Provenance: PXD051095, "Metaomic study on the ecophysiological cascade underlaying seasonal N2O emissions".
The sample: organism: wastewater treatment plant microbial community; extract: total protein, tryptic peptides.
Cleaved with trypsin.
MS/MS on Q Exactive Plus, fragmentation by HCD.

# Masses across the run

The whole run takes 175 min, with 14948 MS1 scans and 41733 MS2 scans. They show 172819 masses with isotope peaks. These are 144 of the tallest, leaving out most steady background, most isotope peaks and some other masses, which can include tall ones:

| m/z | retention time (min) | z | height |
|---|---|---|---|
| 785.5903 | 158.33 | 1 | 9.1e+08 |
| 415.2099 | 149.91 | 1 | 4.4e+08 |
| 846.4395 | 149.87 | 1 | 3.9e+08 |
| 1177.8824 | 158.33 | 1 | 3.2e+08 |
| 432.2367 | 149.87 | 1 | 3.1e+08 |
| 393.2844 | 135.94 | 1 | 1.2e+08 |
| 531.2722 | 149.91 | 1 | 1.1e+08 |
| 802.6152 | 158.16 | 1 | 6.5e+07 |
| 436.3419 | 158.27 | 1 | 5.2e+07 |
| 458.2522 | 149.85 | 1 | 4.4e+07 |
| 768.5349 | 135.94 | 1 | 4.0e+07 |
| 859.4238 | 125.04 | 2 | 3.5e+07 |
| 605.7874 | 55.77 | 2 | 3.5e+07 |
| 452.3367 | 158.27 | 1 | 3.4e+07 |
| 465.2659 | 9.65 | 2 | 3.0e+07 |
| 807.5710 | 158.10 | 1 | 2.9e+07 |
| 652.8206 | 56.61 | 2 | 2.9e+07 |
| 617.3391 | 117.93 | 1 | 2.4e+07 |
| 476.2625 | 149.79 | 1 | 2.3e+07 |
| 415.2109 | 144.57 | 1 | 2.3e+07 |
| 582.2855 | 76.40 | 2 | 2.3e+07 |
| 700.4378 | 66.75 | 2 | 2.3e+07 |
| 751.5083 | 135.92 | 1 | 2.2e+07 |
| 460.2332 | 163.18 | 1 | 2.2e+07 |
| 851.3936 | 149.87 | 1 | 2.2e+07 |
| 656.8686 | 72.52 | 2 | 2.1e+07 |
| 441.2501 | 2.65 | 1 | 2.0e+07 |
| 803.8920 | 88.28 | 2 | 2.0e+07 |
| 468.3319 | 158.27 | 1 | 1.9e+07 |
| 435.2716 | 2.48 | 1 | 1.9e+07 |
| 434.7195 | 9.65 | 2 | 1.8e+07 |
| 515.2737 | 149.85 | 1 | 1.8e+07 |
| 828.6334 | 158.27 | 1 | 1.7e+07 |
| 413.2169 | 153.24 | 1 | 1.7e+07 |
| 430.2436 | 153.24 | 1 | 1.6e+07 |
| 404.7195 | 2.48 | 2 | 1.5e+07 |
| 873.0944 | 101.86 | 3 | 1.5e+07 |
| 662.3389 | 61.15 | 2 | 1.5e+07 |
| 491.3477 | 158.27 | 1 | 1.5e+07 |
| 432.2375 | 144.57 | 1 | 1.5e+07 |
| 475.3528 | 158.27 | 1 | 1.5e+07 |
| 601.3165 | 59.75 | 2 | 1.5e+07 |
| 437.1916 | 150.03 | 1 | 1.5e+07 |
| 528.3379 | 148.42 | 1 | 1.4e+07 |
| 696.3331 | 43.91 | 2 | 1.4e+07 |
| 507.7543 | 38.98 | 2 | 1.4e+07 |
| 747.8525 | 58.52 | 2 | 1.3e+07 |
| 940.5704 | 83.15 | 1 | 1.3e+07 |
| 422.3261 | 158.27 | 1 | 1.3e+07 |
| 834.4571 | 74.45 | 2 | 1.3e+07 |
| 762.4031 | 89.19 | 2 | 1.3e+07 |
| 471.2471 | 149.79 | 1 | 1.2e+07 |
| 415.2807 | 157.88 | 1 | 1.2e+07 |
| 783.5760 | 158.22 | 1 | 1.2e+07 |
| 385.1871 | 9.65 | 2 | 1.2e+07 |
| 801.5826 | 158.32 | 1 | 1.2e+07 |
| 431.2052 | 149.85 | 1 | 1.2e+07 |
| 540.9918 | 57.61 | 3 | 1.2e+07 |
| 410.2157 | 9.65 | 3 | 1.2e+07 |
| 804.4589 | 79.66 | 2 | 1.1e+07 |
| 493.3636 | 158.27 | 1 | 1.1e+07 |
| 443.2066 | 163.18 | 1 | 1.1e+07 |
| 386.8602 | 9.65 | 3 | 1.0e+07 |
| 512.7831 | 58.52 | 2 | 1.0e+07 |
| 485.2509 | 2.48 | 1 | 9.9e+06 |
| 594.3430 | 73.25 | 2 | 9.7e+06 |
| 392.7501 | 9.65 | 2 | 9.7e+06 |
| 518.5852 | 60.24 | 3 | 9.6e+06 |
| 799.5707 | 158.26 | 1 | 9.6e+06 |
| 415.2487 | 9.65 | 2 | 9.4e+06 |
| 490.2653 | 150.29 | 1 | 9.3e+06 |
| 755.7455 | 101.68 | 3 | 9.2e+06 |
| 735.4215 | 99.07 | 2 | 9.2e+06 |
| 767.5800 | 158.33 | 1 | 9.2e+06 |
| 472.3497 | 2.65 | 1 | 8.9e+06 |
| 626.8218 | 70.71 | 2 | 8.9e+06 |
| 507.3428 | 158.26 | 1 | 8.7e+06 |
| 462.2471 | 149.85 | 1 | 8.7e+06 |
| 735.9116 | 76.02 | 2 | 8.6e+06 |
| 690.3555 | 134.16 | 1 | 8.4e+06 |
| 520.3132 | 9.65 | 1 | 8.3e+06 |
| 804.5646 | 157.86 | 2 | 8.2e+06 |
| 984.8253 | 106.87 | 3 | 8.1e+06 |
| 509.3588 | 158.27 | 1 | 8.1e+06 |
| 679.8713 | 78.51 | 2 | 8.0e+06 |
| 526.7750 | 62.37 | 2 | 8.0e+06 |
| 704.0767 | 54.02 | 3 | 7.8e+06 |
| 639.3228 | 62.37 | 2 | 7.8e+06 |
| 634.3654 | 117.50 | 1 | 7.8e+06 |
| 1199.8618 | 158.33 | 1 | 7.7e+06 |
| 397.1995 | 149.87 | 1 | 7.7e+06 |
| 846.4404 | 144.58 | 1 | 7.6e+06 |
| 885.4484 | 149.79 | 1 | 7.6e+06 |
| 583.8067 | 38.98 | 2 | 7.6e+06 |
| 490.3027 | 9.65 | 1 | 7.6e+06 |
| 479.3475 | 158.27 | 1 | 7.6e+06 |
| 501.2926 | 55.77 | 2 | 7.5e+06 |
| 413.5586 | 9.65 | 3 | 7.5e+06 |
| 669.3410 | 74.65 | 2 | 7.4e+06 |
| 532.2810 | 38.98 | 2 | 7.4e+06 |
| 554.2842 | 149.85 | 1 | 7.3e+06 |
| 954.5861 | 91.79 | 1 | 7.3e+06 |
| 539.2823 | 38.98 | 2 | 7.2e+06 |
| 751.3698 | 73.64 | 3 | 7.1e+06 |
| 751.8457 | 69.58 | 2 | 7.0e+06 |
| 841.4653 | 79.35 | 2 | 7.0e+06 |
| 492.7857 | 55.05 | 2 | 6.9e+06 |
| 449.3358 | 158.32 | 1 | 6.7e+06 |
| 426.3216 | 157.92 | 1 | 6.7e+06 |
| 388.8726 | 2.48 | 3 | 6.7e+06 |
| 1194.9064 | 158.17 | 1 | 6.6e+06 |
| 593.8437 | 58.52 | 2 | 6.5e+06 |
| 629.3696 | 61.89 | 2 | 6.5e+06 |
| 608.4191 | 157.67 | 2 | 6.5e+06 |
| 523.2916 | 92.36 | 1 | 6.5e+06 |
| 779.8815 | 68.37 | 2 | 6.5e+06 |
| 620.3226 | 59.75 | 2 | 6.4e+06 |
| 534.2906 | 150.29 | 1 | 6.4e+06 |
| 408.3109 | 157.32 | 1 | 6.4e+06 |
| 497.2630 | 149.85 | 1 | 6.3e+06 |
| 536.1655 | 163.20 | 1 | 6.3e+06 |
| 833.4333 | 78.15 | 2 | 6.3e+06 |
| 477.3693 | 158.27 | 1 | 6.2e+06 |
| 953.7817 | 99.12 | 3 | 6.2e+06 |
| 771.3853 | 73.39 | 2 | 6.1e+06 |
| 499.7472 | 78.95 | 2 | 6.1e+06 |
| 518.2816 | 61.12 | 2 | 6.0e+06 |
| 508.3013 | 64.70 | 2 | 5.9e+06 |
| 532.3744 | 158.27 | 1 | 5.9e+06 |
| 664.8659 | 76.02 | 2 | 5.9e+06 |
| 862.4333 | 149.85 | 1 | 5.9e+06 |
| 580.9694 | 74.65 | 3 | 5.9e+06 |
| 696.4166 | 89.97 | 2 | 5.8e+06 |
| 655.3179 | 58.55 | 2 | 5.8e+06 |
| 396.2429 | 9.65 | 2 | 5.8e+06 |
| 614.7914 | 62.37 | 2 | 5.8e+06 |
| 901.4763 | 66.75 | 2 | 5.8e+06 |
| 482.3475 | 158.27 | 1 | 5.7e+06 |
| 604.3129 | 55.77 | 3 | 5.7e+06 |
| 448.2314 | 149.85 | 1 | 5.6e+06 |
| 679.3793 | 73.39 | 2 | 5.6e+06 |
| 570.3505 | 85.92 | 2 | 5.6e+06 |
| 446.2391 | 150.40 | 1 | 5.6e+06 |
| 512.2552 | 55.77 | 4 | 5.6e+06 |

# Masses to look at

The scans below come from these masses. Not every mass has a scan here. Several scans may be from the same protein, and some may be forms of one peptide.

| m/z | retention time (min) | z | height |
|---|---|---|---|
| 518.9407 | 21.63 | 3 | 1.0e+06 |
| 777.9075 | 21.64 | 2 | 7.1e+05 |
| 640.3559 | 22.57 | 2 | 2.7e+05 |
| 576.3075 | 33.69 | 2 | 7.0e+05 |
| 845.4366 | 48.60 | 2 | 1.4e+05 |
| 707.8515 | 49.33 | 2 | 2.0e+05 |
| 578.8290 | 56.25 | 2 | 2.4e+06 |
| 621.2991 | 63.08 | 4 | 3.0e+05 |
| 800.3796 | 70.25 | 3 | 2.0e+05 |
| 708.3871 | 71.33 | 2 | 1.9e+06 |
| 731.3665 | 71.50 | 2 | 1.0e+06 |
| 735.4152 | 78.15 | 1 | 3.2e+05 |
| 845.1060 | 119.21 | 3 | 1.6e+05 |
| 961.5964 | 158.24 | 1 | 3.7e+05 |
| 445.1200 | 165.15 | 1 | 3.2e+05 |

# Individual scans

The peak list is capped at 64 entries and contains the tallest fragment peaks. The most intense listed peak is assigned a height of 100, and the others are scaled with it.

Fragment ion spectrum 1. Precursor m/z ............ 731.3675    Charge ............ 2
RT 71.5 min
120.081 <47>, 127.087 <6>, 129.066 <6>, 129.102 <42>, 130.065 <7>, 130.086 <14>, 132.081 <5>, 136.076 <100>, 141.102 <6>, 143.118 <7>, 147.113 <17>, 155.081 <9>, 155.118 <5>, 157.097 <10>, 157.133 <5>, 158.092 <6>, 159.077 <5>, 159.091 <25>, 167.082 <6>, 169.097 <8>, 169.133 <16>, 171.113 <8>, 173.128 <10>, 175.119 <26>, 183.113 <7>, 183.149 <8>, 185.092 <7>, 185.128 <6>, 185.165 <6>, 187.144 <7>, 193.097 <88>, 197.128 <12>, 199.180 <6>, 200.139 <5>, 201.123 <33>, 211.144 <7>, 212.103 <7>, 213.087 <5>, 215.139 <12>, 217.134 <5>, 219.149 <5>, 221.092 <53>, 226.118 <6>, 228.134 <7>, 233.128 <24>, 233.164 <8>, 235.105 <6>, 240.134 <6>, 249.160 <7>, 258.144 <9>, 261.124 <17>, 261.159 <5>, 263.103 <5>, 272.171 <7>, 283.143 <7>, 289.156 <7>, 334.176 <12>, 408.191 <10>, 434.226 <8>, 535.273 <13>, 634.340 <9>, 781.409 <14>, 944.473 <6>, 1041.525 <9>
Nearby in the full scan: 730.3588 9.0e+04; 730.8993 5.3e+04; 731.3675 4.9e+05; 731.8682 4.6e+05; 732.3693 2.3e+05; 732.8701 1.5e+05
Top hit: GYLSPYFISSAEK, 0.99
Assignments:
120.081 <47> imm F, 127.087 <6> ?, 129.066 <6> ?, 129.102 <42> y(1)-H2O, 130.065 <7> ?, 130.086 <14> y(1)-NH3, 132.081 <5> ?, 136.076 <100> imm Y, 141.102 <6> ?, 143.118 <7> ?, 147.113 <17> y(1), 155.081 <9> ?, 155.118 <5> ?, 157.097 <10> internal SP-CO, 157.133 <5> ?, 158.092 <6> ?, 159.077 <5> internal SA, 159.091 <25> ?, 167.082 <6> internal SP-H2O, 169.097 <8> ?, 169.133 <16> ?, 171.113 <8> ?, 173.128 <10> internal LS-CO, 175.119 <26> ?, 183.113 <7> internal LS-H2O, 183.149 <8> ?, 185.092 <7> internal SP, 185.128 <6> ?, 185.165 <6> ?, 187.144 <7> ?, 193.097 <88> a(2), 197.128 <12> ?, 199.180 <6> ?, 200.139 <5> ?, 201.123 <33> internal LS, 211.144 <7> ?, 212.103 <7> ?, 213.087 <5> ?, 215.139 <12> ?, 217.134 <5> ?, 219.149 <5> ?, 221.092 <53> b(2), 226.118 <6> ?, 228.134 <7> ?, 233.128 <24> internal PY-CO, 233.164 <8> internal FI-CO, 235.105 <6> ?, 240.134 <6> ?, 249.160 <7> ?, 258.144 <9> y(2)-H2O, 261.124 <17> internal PY, 261.159 <5> internal FI, 263.103 <5> ?, 272.171 <7> ?, 283.143 <7> ?, 289.156 <7> ?, 334.176 <12> b(3), 408.191 <10> internal PYF, 434.226 <8> y(4), 535.273 <13> ?, 634.340 <9> y(6), 781.409 <14> y(7), 944.473 <6> y(8), 1041.525 <9> y(9)

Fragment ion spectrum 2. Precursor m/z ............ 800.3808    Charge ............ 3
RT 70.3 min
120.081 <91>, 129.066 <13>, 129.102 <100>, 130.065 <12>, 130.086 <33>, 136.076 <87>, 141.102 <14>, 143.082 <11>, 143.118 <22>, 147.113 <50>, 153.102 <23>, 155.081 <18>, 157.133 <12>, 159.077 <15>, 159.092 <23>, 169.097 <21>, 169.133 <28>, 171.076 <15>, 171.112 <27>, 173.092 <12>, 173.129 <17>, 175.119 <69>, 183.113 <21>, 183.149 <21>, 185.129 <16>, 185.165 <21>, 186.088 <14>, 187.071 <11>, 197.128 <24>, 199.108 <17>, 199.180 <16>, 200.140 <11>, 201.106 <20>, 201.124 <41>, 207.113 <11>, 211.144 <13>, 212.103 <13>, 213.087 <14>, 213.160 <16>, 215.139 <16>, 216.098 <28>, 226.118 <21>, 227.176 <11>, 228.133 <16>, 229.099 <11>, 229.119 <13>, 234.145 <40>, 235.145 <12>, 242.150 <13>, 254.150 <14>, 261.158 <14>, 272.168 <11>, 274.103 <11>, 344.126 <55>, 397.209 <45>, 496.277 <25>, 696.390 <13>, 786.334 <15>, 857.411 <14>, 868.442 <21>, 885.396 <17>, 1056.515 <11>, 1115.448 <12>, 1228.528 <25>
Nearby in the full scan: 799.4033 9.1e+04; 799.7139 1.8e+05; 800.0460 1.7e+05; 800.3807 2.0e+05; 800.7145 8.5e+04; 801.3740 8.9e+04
Top hit: IGDDNDRVPMDISTGDTVVYSK picked at isotope +2, 0.99
Assignments:
120.081 <91> ?, 129.066 <13> ?, 129.102 <100> y(1)-H2O, 130.065 <12> ?, 130.086 <33> y(1)-NH3, 136.076 <87> imm Y, 141.102 <14> ?, 143.082 <11> ?, 143.118 <22> a(2), 147.113 <50> y(1), 153.102 <23> b(2)-H2O, 155.081 <18> ?, 157.133 <12> ?, 159.077 <15> ?, 159.092 <23> ?, 169.097 <21> ?, 169.133 <28> ?, 171.076 <15> ?, 171.112 <27> b(2), 173.092 <12> ?, 173.129 <17> ?, 175.119 <69> ?, 183.113 <21> ?, 183.149 <21> ?, 185.129 <16> ?, 185.165 <21> ?, 186.088 <14> ?, 187.071 <11> ?, 197.128 <24> ?, 199.108 <17> y(3)^2, 199.180 <16> ?, 200.140 <11> ?, 201.106 <20> ?, 201.124 <41> ?, 207.113 <11> ?, 211.144 <13> ?, 212.103 <13> ?, 213.087 <14> ?, 213.160 <16> ?, 215.139 <16> ?, 216.098 <28> ?, 226.118 <21> ?, 227.176 <11> ?, 228.133 <16> ?, 229.099 <11> ?, 229.119 <13> ?, 234.145 <40> y(2), 235.145 <12> ?, 242.150 <13> ?, 254.150 <14> ?, 261.158 <14> ?, 272.168 <11> ?, 274.103 <11> internal TGD, 344.126 <55> internal PMD, 397.209 <45> y(3), 496.277 <25> y(4), 696.390 <13> y(6), 786.334 <15> b(7), 857.411 <14> ?, 868.442 <21> y(8), 885.396 <17> ?, 1056.515 <11> y(10), 1115.448 <12> ?, 1228.528 <25> b(11)

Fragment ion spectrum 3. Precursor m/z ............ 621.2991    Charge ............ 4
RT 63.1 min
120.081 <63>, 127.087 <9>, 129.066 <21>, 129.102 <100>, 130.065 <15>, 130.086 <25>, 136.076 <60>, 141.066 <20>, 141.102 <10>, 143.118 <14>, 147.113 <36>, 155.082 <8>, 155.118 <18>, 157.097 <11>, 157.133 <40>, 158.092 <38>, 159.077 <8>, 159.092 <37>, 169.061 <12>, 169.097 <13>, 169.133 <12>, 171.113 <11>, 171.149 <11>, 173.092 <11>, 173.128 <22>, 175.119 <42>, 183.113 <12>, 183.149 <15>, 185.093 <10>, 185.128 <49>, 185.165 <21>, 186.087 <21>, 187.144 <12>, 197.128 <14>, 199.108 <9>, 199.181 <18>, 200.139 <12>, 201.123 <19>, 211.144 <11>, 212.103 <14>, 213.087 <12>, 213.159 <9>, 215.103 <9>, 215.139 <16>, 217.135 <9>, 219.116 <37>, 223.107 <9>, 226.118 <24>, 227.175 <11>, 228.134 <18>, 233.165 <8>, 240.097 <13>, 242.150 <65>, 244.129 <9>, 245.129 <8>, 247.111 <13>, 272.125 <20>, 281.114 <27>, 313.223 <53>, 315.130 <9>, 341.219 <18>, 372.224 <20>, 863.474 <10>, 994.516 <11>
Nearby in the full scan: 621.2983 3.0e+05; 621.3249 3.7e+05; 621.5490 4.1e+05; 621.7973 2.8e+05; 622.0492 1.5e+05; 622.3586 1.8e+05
Top hit: NAEQPDDKYDWVVAHDLNPQK, 0.60
Assignments:
120.081 <63> ?, 127.087 <9> ?, 129.066 <21> ?, 129.102 <100> y(1)-H2O, 130.065 <15> ?, 130.086 <25> y(1)-NH3, 136.076 <60> imm Y, 141.066 <20> ?, 141.102 <10> ?, 143.118 <14> ?, 147.113 <36> y(1), 155.082 <8> ?, 155.118 <18> ?, 157.097 <11> ?, 157.133 <40> ?, 158.092 <38> a(2), 159.077 <8> ?, 159.092 <37> imm W, 169.061 <12> b(2)-NH3, 169.097 <13> ?, 169.133 <12> ?, 171.113 <11> ?, 171.149 <11> ?, 173.092 <11> ?, 173.128 <22> ?, 175.119 <42> ?, 183.113 <12> ?, 183.149 <15> ?, 185.093 <10> ?, 185.128 <49> ?, 185.165 <21> ?, 186.087 <21> b(2), 187.144 <12> ?, 197.128 <14> ?, 199.108 <9> ?, 199.181 <18> ?, 200.139 <12> ?, 201.123 <19> ?, 211.144 <11> ?, 212.103 <14> ?, 213.087 <12> ?, 213.159 <9> ?, 215.103 <9> ?, 215.139 <16> ?, 217.135 <9> ?, 219.116 <37> ?, 223.107 <9> ?, 226.118 <24> ?, 227.175 <11> ?, 228.134 <18> ?, 233.165 <8> ?, 240.097 <13> ?, 242.150 <65> ?, 244.129 <9> ?, 245.129 <8> ?, 247.111 <13> ?, 272.125 <20> ?, 281.114 <27> ?, 313.223 <53> ?, 315.130 <9> b(3), 341.219 <18> ?, 372.224 <20> y(3), 863.474 <10> ?, 994.516 <11> ?

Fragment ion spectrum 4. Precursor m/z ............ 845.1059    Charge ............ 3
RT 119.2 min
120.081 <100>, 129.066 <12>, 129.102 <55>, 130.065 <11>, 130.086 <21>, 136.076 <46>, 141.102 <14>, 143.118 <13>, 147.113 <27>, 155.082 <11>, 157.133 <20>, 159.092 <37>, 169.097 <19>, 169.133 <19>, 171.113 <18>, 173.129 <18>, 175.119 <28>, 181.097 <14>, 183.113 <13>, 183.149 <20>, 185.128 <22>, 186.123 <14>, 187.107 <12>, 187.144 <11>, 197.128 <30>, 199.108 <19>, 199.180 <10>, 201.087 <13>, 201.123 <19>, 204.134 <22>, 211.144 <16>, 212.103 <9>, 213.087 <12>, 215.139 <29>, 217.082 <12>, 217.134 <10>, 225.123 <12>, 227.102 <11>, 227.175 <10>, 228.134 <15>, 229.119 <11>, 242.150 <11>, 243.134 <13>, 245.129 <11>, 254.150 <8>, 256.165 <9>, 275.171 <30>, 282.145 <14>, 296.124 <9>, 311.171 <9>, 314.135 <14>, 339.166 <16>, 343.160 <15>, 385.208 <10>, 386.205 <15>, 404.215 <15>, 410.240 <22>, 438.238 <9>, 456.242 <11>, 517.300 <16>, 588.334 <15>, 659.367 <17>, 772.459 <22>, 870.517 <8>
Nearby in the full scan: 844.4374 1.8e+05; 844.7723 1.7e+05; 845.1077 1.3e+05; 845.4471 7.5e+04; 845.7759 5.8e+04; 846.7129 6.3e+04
Top hit: EIGGVFAPTDVTDTDQIIAAIEAGK picked at isotope +2, 0.90
Assignments:
120.081 <100> imm F, 129.066 <12> ?, 129.102 <55> y(1)-H2O, 130.065 <11> ?, 130.086 <21> y(1)-NH3, 136.076 <46> ?, 141.102 <14> ?, 143.118 <13> ?, 147.113 <27> y(1), 155.082 <11> ?, 157.133 <20> ?, 159.092 <37> ?, 169.097 <19> ?, 169.133 <19> ?, 171.113 <18> ?, 173.129 <18> ?, 175.119 <28> ?, 181.097 <14> ?, 183.113 <13> ?, 183.149 <20> ?, 185.128 <22> ?, 186.123 <14> y(2)-H2O, 187.107 <12> y(2)-NH3, 187.144 <11> ?, 197.128 <30> ?, 199.108 <19> ?, 199.180 <10> ?, 201.087 <13> ?, 201.123 <19> ?, 204.134 <22> y(2), 211.144 <16> ?, 212.103 <9> ?, 213.087 <12> ?, 215.139 <29> a(2), 217.082 <12> ?, 217.134 <10> ?, 225.123 <12> b(2)-H2O, 227.102 <11> ?, 227.175 <10> ?, 228.134 <15> internal IGG, 229.119 <11> ?, 242.150 <11> ?, 243.134 <13> b(2), 245.129 <11> ?, 254.150 <8> ?, 256.165 <9> internal IAA, 275.171 <30> y(3), 282.145 <14> b(3)-H2O, 296.124 <9> internal PTD-H2O, 311.171 <9> ?, 314.135 <14> internal PTD, 339.166 <16> b(4)-H2O, 343.160 <15> ?, 385.208 <10> internal AAIE, 386.205 <15> y(4)-H2O, 404.215 <15> y(4), 410.240 <22> ?, 438.238 <9> b(5)-H2O, 456.242 <11> b(5), 517.300 <16> y(5), 588.334 <15> y(6), 659.367 <17> y(7), 772.459 <22> y(8), 870.517 <8> ?

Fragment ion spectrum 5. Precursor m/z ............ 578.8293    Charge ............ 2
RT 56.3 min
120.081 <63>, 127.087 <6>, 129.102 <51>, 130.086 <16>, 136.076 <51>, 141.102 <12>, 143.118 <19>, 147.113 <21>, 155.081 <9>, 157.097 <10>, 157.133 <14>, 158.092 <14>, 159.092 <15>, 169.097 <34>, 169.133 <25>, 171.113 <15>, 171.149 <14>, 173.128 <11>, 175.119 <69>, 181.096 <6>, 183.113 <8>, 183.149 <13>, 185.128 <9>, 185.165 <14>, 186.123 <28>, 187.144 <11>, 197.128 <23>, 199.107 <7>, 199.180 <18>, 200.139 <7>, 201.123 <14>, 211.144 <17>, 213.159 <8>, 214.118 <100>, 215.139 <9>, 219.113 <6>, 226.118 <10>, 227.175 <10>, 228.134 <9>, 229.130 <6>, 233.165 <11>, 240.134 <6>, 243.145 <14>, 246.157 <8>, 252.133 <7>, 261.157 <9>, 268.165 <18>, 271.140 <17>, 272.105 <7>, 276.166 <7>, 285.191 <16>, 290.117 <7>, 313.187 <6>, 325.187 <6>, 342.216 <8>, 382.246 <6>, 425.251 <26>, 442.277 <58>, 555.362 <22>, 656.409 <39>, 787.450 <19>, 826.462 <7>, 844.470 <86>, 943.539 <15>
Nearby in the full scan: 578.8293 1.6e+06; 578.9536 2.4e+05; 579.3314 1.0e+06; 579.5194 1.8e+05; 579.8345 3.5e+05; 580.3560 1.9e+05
Top hit: GGVVGMTLPVAR, 0.99
Assignments:
120.081 <63> ?, 127.087 <6> ?, 129.102 <51> internal GV-CO, 130.086 <16> ?, 136.076 <51> ?, 141.102 <12> ?, 143.118 <19> internal VA-CO, 147.113 <21> ?, 155.081 <9> ?, 157.097 <10> internal GV, 157.133 <14> ?, 158.092 <14> y(1)-NH3, 159.092 <15> ?, 169.097 <34> ?, 169.133 <25> internal PV-CO, 171.113 <15> internal VA, 171.149 <14> ?, 173.128 <11> ?, 175.119 <69> y(1), 181.096 <6> ?, 183.113 <8> ?, 183.149 <13> internal LP-CO, 185.128 <9> ?, 185.165 <14> ?, 186.123 <28> a(3), 187.144 <11> internal TL-CO, 197.128 <23> internal PV, 199.107 <7> ?, 199.180 <18> ?, 200.139 <7> ?, 201.123 <14> ?, 211.144 <17> internal LP, 213.159 <8> ?, 214.118 <100> b(3), 215.139 <9> internal TL, 219.113 <6> ?, 226.118 <10> ?, 227.175 <10> ?, 228.134 <9> ?, 229.130 <6> y(2)-NH3, 233.165 <11> ?, 240.134 <6> ?, 243.145 <14> ?, 246.157 <8> y(2), 252.133 <7> ?, 261.157 <9> ?, 268.165 <18> internal PVA, 271.140 <17> ?, 272.105 <7> internal GMT-H2O, 276.166 <7> ?, 285.191 <16> a(4), 290.117 <7> internal GMT, 313.187 <6> b(4), 325.187 <6> ?, 342.216 <8> ?, 382.246 <6> ?, 425.251 <26> y(4)-NH3, 442.277 <58> y(4), 555.362 <22> y(5), 656.409 <39> y(6), 787.450 <19> y(7), 826.462 <7> y(8)-H2O, 844.470 <86> y(8), 943.539 <15> y(9)

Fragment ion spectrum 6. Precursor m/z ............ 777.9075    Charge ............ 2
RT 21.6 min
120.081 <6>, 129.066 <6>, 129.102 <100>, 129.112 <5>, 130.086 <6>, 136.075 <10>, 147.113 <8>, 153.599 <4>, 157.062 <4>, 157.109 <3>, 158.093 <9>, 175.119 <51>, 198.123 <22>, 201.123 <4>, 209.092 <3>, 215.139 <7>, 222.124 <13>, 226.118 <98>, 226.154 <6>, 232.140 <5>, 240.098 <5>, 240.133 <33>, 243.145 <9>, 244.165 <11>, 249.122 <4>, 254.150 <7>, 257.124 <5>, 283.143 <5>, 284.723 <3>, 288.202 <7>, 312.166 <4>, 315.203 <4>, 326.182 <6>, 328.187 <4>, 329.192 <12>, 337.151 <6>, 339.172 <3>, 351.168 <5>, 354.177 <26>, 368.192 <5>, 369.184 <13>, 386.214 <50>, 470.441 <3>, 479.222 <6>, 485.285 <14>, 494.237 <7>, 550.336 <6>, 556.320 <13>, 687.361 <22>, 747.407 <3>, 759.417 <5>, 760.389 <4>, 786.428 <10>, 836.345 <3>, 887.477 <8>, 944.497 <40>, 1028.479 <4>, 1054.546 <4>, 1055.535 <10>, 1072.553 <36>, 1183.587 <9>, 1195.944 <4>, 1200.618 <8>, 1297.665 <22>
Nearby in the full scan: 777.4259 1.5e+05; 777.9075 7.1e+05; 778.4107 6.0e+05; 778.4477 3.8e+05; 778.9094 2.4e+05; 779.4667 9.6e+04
Top hit: EKPQQGTVMAVGPGR, 0.99
Assignments:
120.081 <6> ?, 129.066 <6> ?, 129.102 <100> ?, 129.112 <5> imm R, 130.086 <6> ?, 136.075 <10> ?, 147.113 <8> ?, 153.599 <4> ?, 157.062 <4> ?, 157.109 <3> y(1)-H2O, 158.093 <9> y(1)-NH3, 175.119 <51> y(1), 198.123 <22> internal PQ-CO, 201.123 <4> internal TV, 209.092 <3> ?, 215.139 <7> ?, 222.124 <13> ?, 226.118 <98> internal PQ, 226.154 <6> internal KP, 232.140 <5> y(2), 240.098 <5> ?, 240.133 <33> b(2)-H2O, 243.145 <9> ?, 244.165 <11> ?, 249.122 <4> ?, 254.150 <7> internal VGP, 257.124 <5> internal QQ, 283.143 <5> ?, 284.723 <3> ?, 288.202 <7> ?, 312.166 <4> y(3)-NH3, 315.203 <4> ?, 326.182 <6> ?, 328.187 <4> ?, 329.192 <12> y(3), 337.151 <6> ?, 339.172 <3> ?, 351.168 <5> ?, 354.177 <26> internal PQQ, 368.192 <5> ?, 369.184 <13> y(4)-NH3, 386.214 <50> y(4), 470.441 <3> ?, 479.222 <6> ?, 485.285 <14> y(5), 494.237 <7> ?, 550.336 <6> ?, 556.320 <13> y(6), 687.361 <22> y(7), 747.407 <3> ?, 759.417 <5> ?, 760.389 <4> ?, 786.428 <10> y(8), 836.345 <3> ?, 887.477 <8> y(9), 944.497 <40> y(10), 1028.479 <4> ?, 1054.546 <4> y(11)-H2O, 1055.535 <10> y(11)-NH3, 1072.553 <36> y(11), 1183.587 <9> y(12)-NH3, 1195.944 <4> ?, 1200.618 <8> y(12), 1297.665 <22> y(13)

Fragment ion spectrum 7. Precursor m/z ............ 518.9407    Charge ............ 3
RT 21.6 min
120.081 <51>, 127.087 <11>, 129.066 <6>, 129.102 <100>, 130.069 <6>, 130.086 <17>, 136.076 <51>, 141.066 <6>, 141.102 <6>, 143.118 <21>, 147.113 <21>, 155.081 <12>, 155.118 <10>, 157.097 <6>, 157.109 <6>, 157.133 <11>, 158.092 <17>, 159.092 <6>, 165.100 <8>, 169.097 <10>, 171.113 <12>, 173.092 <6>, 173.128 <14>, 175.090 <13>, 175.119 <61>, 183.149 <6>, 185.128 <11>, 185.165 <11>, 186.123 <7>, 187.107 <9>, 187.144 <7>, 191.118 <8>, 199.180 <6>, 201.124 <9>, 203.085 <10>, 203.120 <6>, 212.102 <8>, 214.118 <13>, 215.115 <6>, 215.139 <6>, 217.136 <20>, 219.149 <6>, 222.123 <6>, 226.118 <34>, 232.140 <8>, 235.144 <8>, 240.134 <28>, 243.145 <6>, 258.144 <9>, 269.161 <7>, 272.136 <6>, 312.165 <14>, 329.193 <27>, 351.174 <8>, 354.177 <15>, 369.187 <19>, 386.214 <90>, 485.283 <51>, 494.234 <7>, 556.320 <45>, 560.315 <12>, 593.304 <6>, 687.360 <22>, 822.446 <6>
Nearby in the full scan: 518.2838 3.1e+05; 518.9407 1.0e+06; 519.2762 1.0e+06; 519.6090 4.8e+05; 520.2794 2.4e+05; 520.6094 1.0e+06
The same neutral mass as scan 6, at another charge and at about the same time. Recurring here: that scan's y(1), y(2), y(3), y(4), y(5), y(6) and y(7).
Top hit: EKPQQGTVMAVGPGR, 0.99
Assignments:
120.081 <51> ?, 127.087 <11> ?, 129.066 <6> ?, 129.102 <100> ?, 130.069 <6> ?, 130.086 <17> ?, 136.076 <51> ?, 141.066 <6> ?, 141.102 <6> ?, 143.118 <21> ?, 147.113 <21> ?, 155.081 <12> ?, 155.118 <10> ?, 157.097 <6> ?, 157.109 <6> y(1)-H2O, 157.133 <11> ?, 158.092 <17> y(1)-NH3, 159.092 <6> ?, 165.100 <8> y(3)^2, 169.097 <10> b(3)-H2O^2, 171.113 <12> ?, 173.092 <6> ?, 173.128 <14> ?, 175.090 <13> ?, 175.119 <61> y(1), 183.149 <6> ?, 185.128 <11> ?, 185.165 <11> ?, 186.123 <7> ?, 187.107 <9> ?, 187.144 <7> ?, 191.118 <8> ?, 199.180 <6> ?, 201.124 <9> ?, 203.085 <10> ?, 203.120 <6> ?, 212.102 <8> internal GPG, 214.118 <13> ?, 215.115 <6> y(2)-NH3, 215.139 <6> ?, 217.136 <20> ?, 219.149 <6> ?, 222.123 <6> ?, 226.118 <34> ?, 232.140 <8> y(2), 235.144 <8> ?, 240.134 <28> b(2)-H2O, 243.145 <6> y(5)^2, 258.144 <9> b(2), 269.161 <7> ?, 272.136 <6> ?, 312.165 <14> y(3)-NH3, 329.193 <27> y(3), 351.174 <8> ?, 354.177 <15> internal PQQ, 369.187 <19> y(4)-NH3, 386.214 <90> y(4), 485.283 <51> y(5), 494.234 <7> ?, 556.320 <45> y(6), 560.315 <12> ?, 593.304 <6> b(5)-H2O, 687.360 <22> y(7), 822.446 <6> ?

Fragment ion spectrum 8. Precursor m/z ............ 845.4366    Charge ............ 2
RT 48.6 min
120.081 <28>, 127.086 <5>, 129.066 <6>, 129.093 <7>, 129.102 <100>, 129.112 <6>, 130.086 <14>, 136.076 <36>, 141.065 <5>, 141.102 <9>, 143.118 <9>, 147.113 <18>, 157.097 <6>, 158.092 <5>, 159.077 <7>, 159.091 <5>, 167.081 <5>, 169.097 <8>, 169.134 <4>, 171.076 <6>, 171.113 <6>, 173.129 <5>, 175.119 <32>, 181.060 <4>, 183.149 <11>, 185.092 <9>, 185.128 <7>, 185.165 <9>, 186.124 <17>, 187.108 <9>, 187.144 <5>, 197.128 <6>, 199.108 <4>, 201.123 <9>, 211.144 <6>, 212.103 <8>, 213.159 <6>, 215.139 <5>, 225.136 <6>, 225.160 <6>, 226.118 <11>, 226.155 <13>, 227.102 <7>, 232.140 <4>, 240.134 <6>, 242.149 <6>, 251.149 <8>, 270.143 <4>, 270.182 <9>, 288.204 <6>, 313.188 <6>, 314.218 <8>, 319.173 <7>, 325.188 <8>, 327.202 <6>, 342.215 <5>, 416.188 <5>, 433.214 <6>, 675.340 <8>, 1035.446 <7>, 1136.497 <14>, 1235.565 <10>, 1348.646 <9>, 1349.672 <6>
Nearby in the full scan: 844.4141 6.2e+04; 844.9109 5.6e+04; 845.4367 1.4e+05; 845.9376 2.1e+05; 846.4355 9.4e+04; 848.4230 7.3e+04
Top hit: GKGVLVTMNDEINSGR, 0.99
Assignments:
120.081 <28> ?, 127.086 <5> ?, 129.066 <6> ?, 129.093 <7> ?, 129.102 <100> ?, 129.112 <6> imm R, 130.086 <14> ?, 136.076 <36> ?, 141.065 <5> ?, 141.102 <9> ?, 143.118 <9> ?, 147.113 <18> ?, 157.097 <6> ?, 158.092 <5> y(1)-NH3, 159.077 <7> ?, 159.091 <5> ?, 167.081 <5> ?, 169.097 <8> b(2)-NH3, 169.134 <4> ?, 171.076 <6> ?, 171.113 <6> ?, 173.129 <5> ?, 175.119 <32> y(1), 181.060 <4> ?, 183.149 <11> ?, 185.092 <9> ?, 185.128 <7> ?, 185.165 <9> ?, 186.124 <17> b(2), 187.108 <9> ?, 187.144 <5> ?, 197.128 <6> ?, 199.108 <4> ?, 201.123 <9> ?, 211.144 <6> ?, 212.103 <8> ?, 213.159 <6> ?, 215.139 <5> ?, 225.136 <6> b(3)-H2O, 225.160 <6> ?, 226.118 <11> b(3)-NH3, 226.155 <13> ?, 227.102 <7> ?, 232.140 <4> y(2), 240.134 <6> ?, 242.149 <6> ?, 251.149 <8> ?, 270.143 <4> ?, 270.182 <9> internal GVL, 288.204 <6> ?, 313.188 <6> ?, 314.218 <8> a(4), 319.173 <7> y(3), 325.188 <8> b(4)-NH3, 327.202 <6> ?, 342.215 <5> b(4), 416.188 <5> y(4)-NH3, 433.214 <6> y(4), 675.340 <8> y(6), 1035.446 <7> y(9), 1136.497 <14> y(10), 1235.565 <10> y(11), 1348.646 <9> y(12), 1349.672 <6> ?

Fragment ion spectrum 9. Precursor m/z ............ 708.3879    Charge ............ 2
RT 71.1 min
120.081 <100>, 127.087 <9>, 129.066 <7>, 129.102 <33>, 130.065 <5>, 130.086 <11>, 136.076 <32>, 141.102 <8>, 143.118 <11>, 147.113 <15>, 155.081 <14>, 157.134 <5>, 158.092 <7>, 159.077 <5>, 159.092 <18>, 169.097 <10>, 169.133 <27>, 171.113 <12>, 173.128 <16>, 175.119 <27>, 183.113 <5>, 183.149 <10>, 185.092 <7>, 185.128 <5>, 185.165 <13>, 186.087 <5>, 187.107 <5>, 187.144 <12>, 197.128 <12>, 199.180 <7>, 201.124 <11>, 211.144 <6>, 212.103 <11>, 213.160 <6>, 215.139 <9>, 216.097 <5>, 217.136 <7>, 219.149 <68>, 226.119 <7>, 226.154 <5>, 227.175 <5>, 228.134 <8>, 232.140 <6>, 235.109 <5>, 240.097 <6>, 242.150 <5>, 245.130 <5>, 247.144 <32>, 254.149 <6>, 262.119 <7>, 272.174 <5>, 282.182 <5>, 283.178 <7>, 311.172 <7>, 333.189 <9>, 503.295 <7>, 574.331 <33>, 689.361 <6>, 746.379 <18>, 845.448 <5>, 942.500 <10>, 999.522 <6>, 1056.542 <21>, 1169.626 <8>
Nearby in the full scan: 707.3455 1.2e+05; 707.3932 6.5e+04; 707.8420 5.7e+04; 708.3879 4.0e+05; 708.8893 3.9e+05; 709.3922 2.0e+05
Top hit: FVIGGPVGDAGLTGR, 0.99
Assignments:
120.081 <100> imm F, 127.087 <9> internal GP-CO, 129.066 <7> internal AG, 129.102 <33> ?, 130.065 <5> ?, 130.086 <11> ?, 136.076 <32> ?, 141.102 <8> ?, 143.118 <11> internal IG-CO, 147.113 <15> ?, 155.081 <14> internal GP, 157.134 <5> ?, 158.092 <7> y(1)-NH3, 159.077 <5> internal TG, 159.092 <18> ?, 169.097 <10> ?, 169.133 <27> internal PV-CO, 171.113 <12> internal IG, 173.128 <16> ?, 175.119 <27> y(1), 183.113 <5> ?, 183.149 <10> ?, 185.092 <7> ?, 185.128 <5> ?, 185.165 <13> internal VI-CO, 186.087 <5> ?, 187.107 <5> ?, 187.144 <12> internal LT-CO, 197.128 <12> internal PV, 199.180 <7> ?, 201.124 <11> ?, 211.144 <6> ?, 212.103 <11> internal GGP, 213.160 <6> internal VI, 215.139 <9> internal LT, 216.097 <5> ?, 217.136 <7> ?, 219.149 <68> a(2), 226.119 <7> ?, 226.154 <5> ?, 227.175 <5> ?, 228.134 <8> internal IGG, 232.140 <6> y(2), 235.109 <5> ?, 240.097 <6> ?, 242.150 <5> internal AGL, 245.130 <5> ?, 247.144 <32> b(2), 254.149 <6> internal GPV, 262.119 <7> ?, 272.174 <5> ?, 282.182 <5> ?, 283.178 <7> ?, 311.172 <7> internal GGPV, 333.189 <9> y(3), 503.295 <7> y(5), 574.331 <33> y(6), 689.361 <6> y(7), 746.379 <18> y(8), 845.448 <5> y(9), 942.500 <10> y(10), 999.522 <6> y(11), 1056.542 <21> y(12), 1169.626 <8> y(13)

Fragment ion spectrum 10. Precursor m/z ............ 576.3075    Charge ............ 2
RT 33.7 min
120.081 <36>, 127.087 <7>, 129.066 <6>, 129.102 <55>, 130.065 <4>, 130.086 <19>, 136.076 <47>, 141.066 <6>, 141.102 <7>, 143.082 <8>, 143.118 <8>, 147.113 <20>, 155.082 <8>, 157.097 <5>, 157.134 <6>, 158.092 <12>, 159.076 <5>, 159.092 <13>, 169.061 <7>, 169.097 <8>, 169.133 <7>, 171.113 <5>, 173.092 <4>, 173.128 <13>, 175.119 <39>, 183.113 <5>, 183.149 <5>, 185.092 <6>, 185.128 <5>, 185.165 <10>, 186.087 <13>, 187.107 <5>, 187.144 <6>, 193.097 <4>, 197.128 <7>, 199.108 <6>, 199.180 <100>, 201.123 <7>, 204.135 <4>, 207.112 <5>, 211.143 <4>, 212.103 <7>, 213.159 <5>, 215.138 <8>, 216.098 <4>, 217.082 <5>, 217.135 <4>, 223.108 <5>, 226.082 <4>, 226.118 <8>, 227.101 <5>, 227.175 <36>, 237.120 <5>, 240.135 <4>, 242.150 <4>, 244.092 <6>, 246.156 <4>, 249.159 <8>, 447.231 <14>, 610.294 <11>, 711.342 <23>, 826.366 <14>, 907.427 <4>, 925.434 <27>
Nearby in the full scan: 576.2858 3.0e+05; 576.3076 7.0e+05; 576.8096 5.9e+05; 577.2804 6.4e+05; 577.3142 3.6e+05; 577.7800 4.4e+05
Top hit: IIVDTYGGSAR, 0.99
Assignments:
120.081 <36> ?, 127.087 <7> ?, 129.066 <6> ?, 129.102 <55> ?, 130.065 <4> ?, 130.086 <19> ?, 136.076 <47> imm Y, 141.066 <6> internal SA-H2O, 141.102 <7> ?, 143.082 <8> ?, 143.118 <8> ?, 147.113 <20> ?, 155.082 <8> ?, 157.097 <5> ?, 157.134 <6> ?, 158.092 <12> y(1)-NH3, 159.076 <5> internal SA, 159.092 <13> ?, 169.061 <7> ?, 169.097 <8> ?, 169.133 <7> ?, 171.113 <5> ?, 173.092 <4> ?, 173.128 <13> ?, 175.119 <39> y(1), 183.113 <5> ?, 183.149 <5> ?, 185.092 <6> ?, 185.128 <5> ?, 185.165 <10> internal IV-CO, 186.087 <13> ?, 187.107 <5> ?, 187.144 <6> ?, 193.097 <4> ?, 197.128 <7> ?, 199.108 <6> ?, 199.180 <100> a(2), 201.123 <7> ?, 204.135 <4> ?, 207.112 <5> ?, 211.143 <4> ?, 212.103 <7> ?, 213.159 <5> internal IV, 215.138 <8> ?, 216.098 <4> internal GSA, 217.082 <5> internal DT, 217.135 <4> ?, 223.108 <5> ?, 226.082 <4> ?, 226.118 <8> ?, 227.101 <5> ?, 227.175 <36> b(2), 237.120 <5> ?, 240.135 <4> ?, 242.150 <4> ?, 244.092 <6> ?, 246.156 <4> y(2), 249.159 <8> ?, 447.231 <14> y(5), 610.294 <11> y(6), 711.342 <23> y(7), 826.366 <14> y(8), 907.427 <4> y(9)-H2O, 925.434 <27> y(9)

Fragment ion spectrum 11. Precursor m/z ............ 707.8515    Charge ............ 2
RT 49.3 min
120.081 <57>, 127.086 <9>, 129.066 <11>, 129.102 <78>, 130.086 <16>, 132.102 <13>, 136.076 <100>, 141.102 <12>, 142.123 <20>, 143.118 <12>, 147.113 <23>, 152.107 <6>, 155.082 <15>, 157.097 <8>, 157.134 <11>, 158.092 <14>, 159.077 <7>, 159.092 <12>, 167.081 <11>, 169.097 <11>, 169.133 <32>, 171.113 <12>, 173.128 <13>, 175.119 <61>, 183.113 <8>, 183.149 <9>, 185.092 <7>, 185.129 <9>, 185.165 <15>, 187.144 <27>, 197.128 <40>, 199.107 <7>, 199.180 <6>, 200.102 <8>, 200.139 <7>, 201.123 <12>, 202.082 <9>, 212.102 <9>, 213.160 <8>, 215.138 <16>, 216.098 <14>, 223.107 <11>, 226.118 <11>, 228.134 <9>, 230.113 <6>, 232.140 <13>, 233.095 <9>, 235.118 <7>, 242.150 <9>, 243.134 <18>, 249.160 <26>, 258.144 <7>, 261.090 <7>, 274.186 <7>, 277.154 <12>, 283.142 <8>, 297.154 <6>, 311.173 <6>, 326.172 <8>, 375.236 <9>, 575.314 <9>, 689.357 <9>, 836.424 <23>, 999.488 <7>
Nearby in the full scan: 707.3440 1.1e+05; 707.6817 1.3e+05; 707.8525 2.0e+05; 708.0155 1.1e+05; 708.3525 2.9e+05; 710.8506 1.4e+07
Top hit: ITNSYFNAETVR, 0.99
Assignments:
120.081 <57> imm F, 127.086 <9> ?, 129.066 <11> ?, 129.102 <78> ?, 130.086 <16> ?, 132.102 <13> ?, 136.076 <100> imm Y, 141.102 <12> ?, 142.123 <20> ?, 143.118 <12> ?, 147.113 <23> ?, 152.107 <6> ?, 155.082 <15> ?, 157.097 <8> ?, 157.134 <11> ?, 158.092 <14> y(1)-NH3, 159.077 <7> ?, 159.092 <12> ?, 167.081 <11> ?, 169.097 <11> ?, 169.133 <32> ?, 171.113 <12> ?, 173.128 <13> ?, 175.119 <61> y(1), 183.113 <8> ?, 183.149 <9> ?, 185.092 <7> ?, 185.129 <9> ?, 185.165 <15> ?, 187.144 <27> a(2), 197.128 <40> b(2)-H2O, 199.107 <7> ?, 199.180 <6> ?, 200.102 <8> ?, 200.139 <7> ?, 201.123 <12> ?, 202.082 <9> ?, 212.102 <9> ?, 213.160 <8> ?, 215.138 <16> b(2), 216.098 <14> ?, 223.107 <11> ?, 226.118 <11> ?, 228.134 <9> ?, 230.113 <6> ?, 232.140 <13> ?, 233.095 <9> ?, 235.118 <7> ?, 242.150 <9> ?, 243.134 <18> ?, 249.160 <26> ?, 258.144 <7> ?, 261.090 <7> ?, 274.186 <7> y(2), 277.154 <12> ?, 283.142 <8> ?, 297.154 <6> ?, 311.173 <6> b(3)-H2O, 326.172 <8> ?, 375.236 <9> y(3), 575.314 <9> y(5), 689.357 <9> y(6), 836.424 <23> y(7), 999.488 <7> y(8)

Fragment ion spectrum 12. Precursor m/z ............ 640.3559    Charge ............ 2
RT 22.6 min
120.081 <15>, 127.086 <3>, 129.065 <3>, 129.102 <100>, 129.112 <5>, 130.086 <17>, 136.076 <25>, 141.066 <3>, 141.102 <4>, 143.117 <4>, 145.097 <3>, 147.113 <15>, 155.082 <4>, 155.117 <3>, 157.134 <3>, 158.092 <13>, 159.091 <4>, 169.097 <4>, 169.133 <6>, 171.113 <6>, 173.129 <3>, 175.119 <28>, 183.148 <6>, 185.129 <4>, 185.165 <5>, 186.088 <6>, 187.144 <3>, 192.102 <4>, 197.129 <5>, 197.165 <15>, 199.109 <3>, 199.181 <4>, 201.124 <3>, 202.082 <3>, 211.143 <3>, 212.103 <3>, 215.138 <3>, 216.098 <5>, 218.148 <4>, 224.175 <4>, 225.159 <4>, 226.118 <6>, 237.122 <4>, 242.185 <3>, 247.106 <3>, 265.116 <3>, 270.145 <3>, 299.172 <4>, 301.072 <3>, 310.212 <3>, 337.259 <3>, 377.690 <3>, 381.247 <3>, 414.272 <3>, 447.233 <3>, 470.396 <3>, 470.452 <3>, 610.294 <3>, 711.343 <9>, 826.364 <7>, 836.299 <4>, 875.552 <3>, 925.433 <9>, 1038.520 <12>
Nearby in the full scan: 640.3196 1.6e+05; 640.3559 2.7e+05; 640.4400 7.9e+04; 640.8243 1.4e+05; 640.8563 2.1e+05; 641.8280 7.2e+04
Compared with scan 10, the neutral mass is about 128.10 Da heavier. Recurring here: that scan's y(1), y(5), y(6), y(7), y(8) and y(9).
Top hit: KIIVDTYGGSAR, 0.99
Assignments:
120.081 <15> ?, 127.086 <3> ?, 129.065 <3> ?, 129.102 <100> ?, 129.112 <5> imm R, 130.086 <17> ?, 136.076 <25> imm Y, 141.066 <3> ?, 141.102 <4> ?, 143.117 <4> ?, 145.097 <3> ?, 147.113 <15> ?, 155.082 <4> ?, 155.117 <3> ?, 157.134 <3> ?, 158.092 <13> y(1)-NH3, 159.091 <4> ?, 169.097 <4> ?, 169.133 <6> ?, 171.113 <6> ?, 173.129 <3> ?, 175.119 <28> y(1), 183.148 <6> ?, 185.129 <4> ?, 185.165 <5> ?, 186.088 <6> ?, 187.144 <3> ?, 192.102 <4> ?, 197.129 <5> ?, 197.165 <15> ?, 199.109 <3> ?, 199.181 <4> ?, 201.124 <3> ?, 202.082 <3> internal GGS, 211.143 <3> ?, 212.103 <3> ?, 215.138 <3> ?, 216.098 <5> internal GSA, 218.148 <4> ?, 224.175 <4> b(2)-H2O, 225.159 <4> b(2)-NH3, 226.118 <6> ?, 237.122 <4> ?, 242.185 <3> b(2), 247.106 <3> ?, 265.116 <3> ?, 270.145 <3> ?, 299.172 <4> ?, 301.072 <3> ?, 310.212 <3> ?, 337.259 <3> b(3)-H2O, 377.690 <3> ?, 381.247 <3> ?, 414.272 <3> ?, 447.233 <3> y(5), 470.396 <3> ?, 470.452 <3> ?, 610.294 <3> y(6), 711.343 <9> y(7), 826.364 <7> y(8), 836.299 <4> ?, 875.552 <3> ?, 925.433 <9> y(9), 1038.520 <12> y(10)

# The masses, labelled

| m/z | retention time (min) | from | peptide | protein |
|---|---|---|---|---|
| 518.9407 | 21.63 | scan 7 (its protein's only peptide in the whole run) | EKPQQGTVMAVGPGR | groES (rests on one peptide) |
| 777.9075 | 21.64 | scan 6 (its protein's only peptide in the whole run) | EKPQQGTVMAVGPGR | groES (rests on one peptide) |
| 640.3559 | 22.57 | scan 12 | KIIVDTYGGSAR | a variant or close relative of metK |
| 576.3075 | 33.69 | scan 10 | IIVDTYGGSAR | a variant or close relative of metK |
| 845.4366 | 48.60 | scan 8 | GKGVLVTMNDEINSGR | ansB |
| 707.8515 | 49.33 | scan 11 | ITNSYFNAETVR | Putative short-chain dehydrogenase/reductase SDR (R4YYK4) |
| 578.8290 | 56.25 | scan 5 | GGVVGMTLPVAR | Putative short-chain dehydrogenase/reductase SDR (R4YYK4) |
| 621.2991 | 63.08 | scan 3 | NAEQPDDKYDWVVAHDLNPQK (uncertain) | ansB, if the peptide is right |
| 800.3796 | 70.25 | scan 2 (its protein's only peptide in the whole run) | IGDDNDRVPMDISTGDTVVYSK picked at isotope +2 | groES (rests on one peptide) |
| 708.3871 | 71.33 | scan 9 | FVIGGPVGDAGLTGR | a variant or close relative of metK |
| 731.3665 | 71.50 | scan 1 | GYLSPYFISSAEK | groEL |
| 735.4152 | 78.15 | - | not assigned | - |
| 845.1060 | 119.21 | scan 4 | EIGGVFAPTDVTDTDQIIAAIEAGK picked at isotope +2 | Putative short-chain dehydrogenase/reductase SDR (R4YYK4) |
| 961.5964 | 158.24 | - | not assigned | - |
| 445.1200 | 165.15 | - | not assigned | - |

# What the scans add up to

- Scans 2, 6 and 7: 2 peptides of Co-chaperonin GroES (groES, R4YWT4, Candidatus Neomicrothrix). These scans cover residues 33-69 of its 96 residues.
- Scans 4, 5 and 11: 3 peptides of Putative short-chain dehydrogenase/reductase SDR (BN381_210100, R4YYK4, Candidatus Neomicrothrix). These scans cover residues 51-75, 170-181 and 240-251 of its 261 residues.
- Scans 9, 10 and 12: 3 peptides of S-adenosylmethionine synthase (metK, A0ABX1TWS1, Candidatus Accumulibacter) or of its close relatives.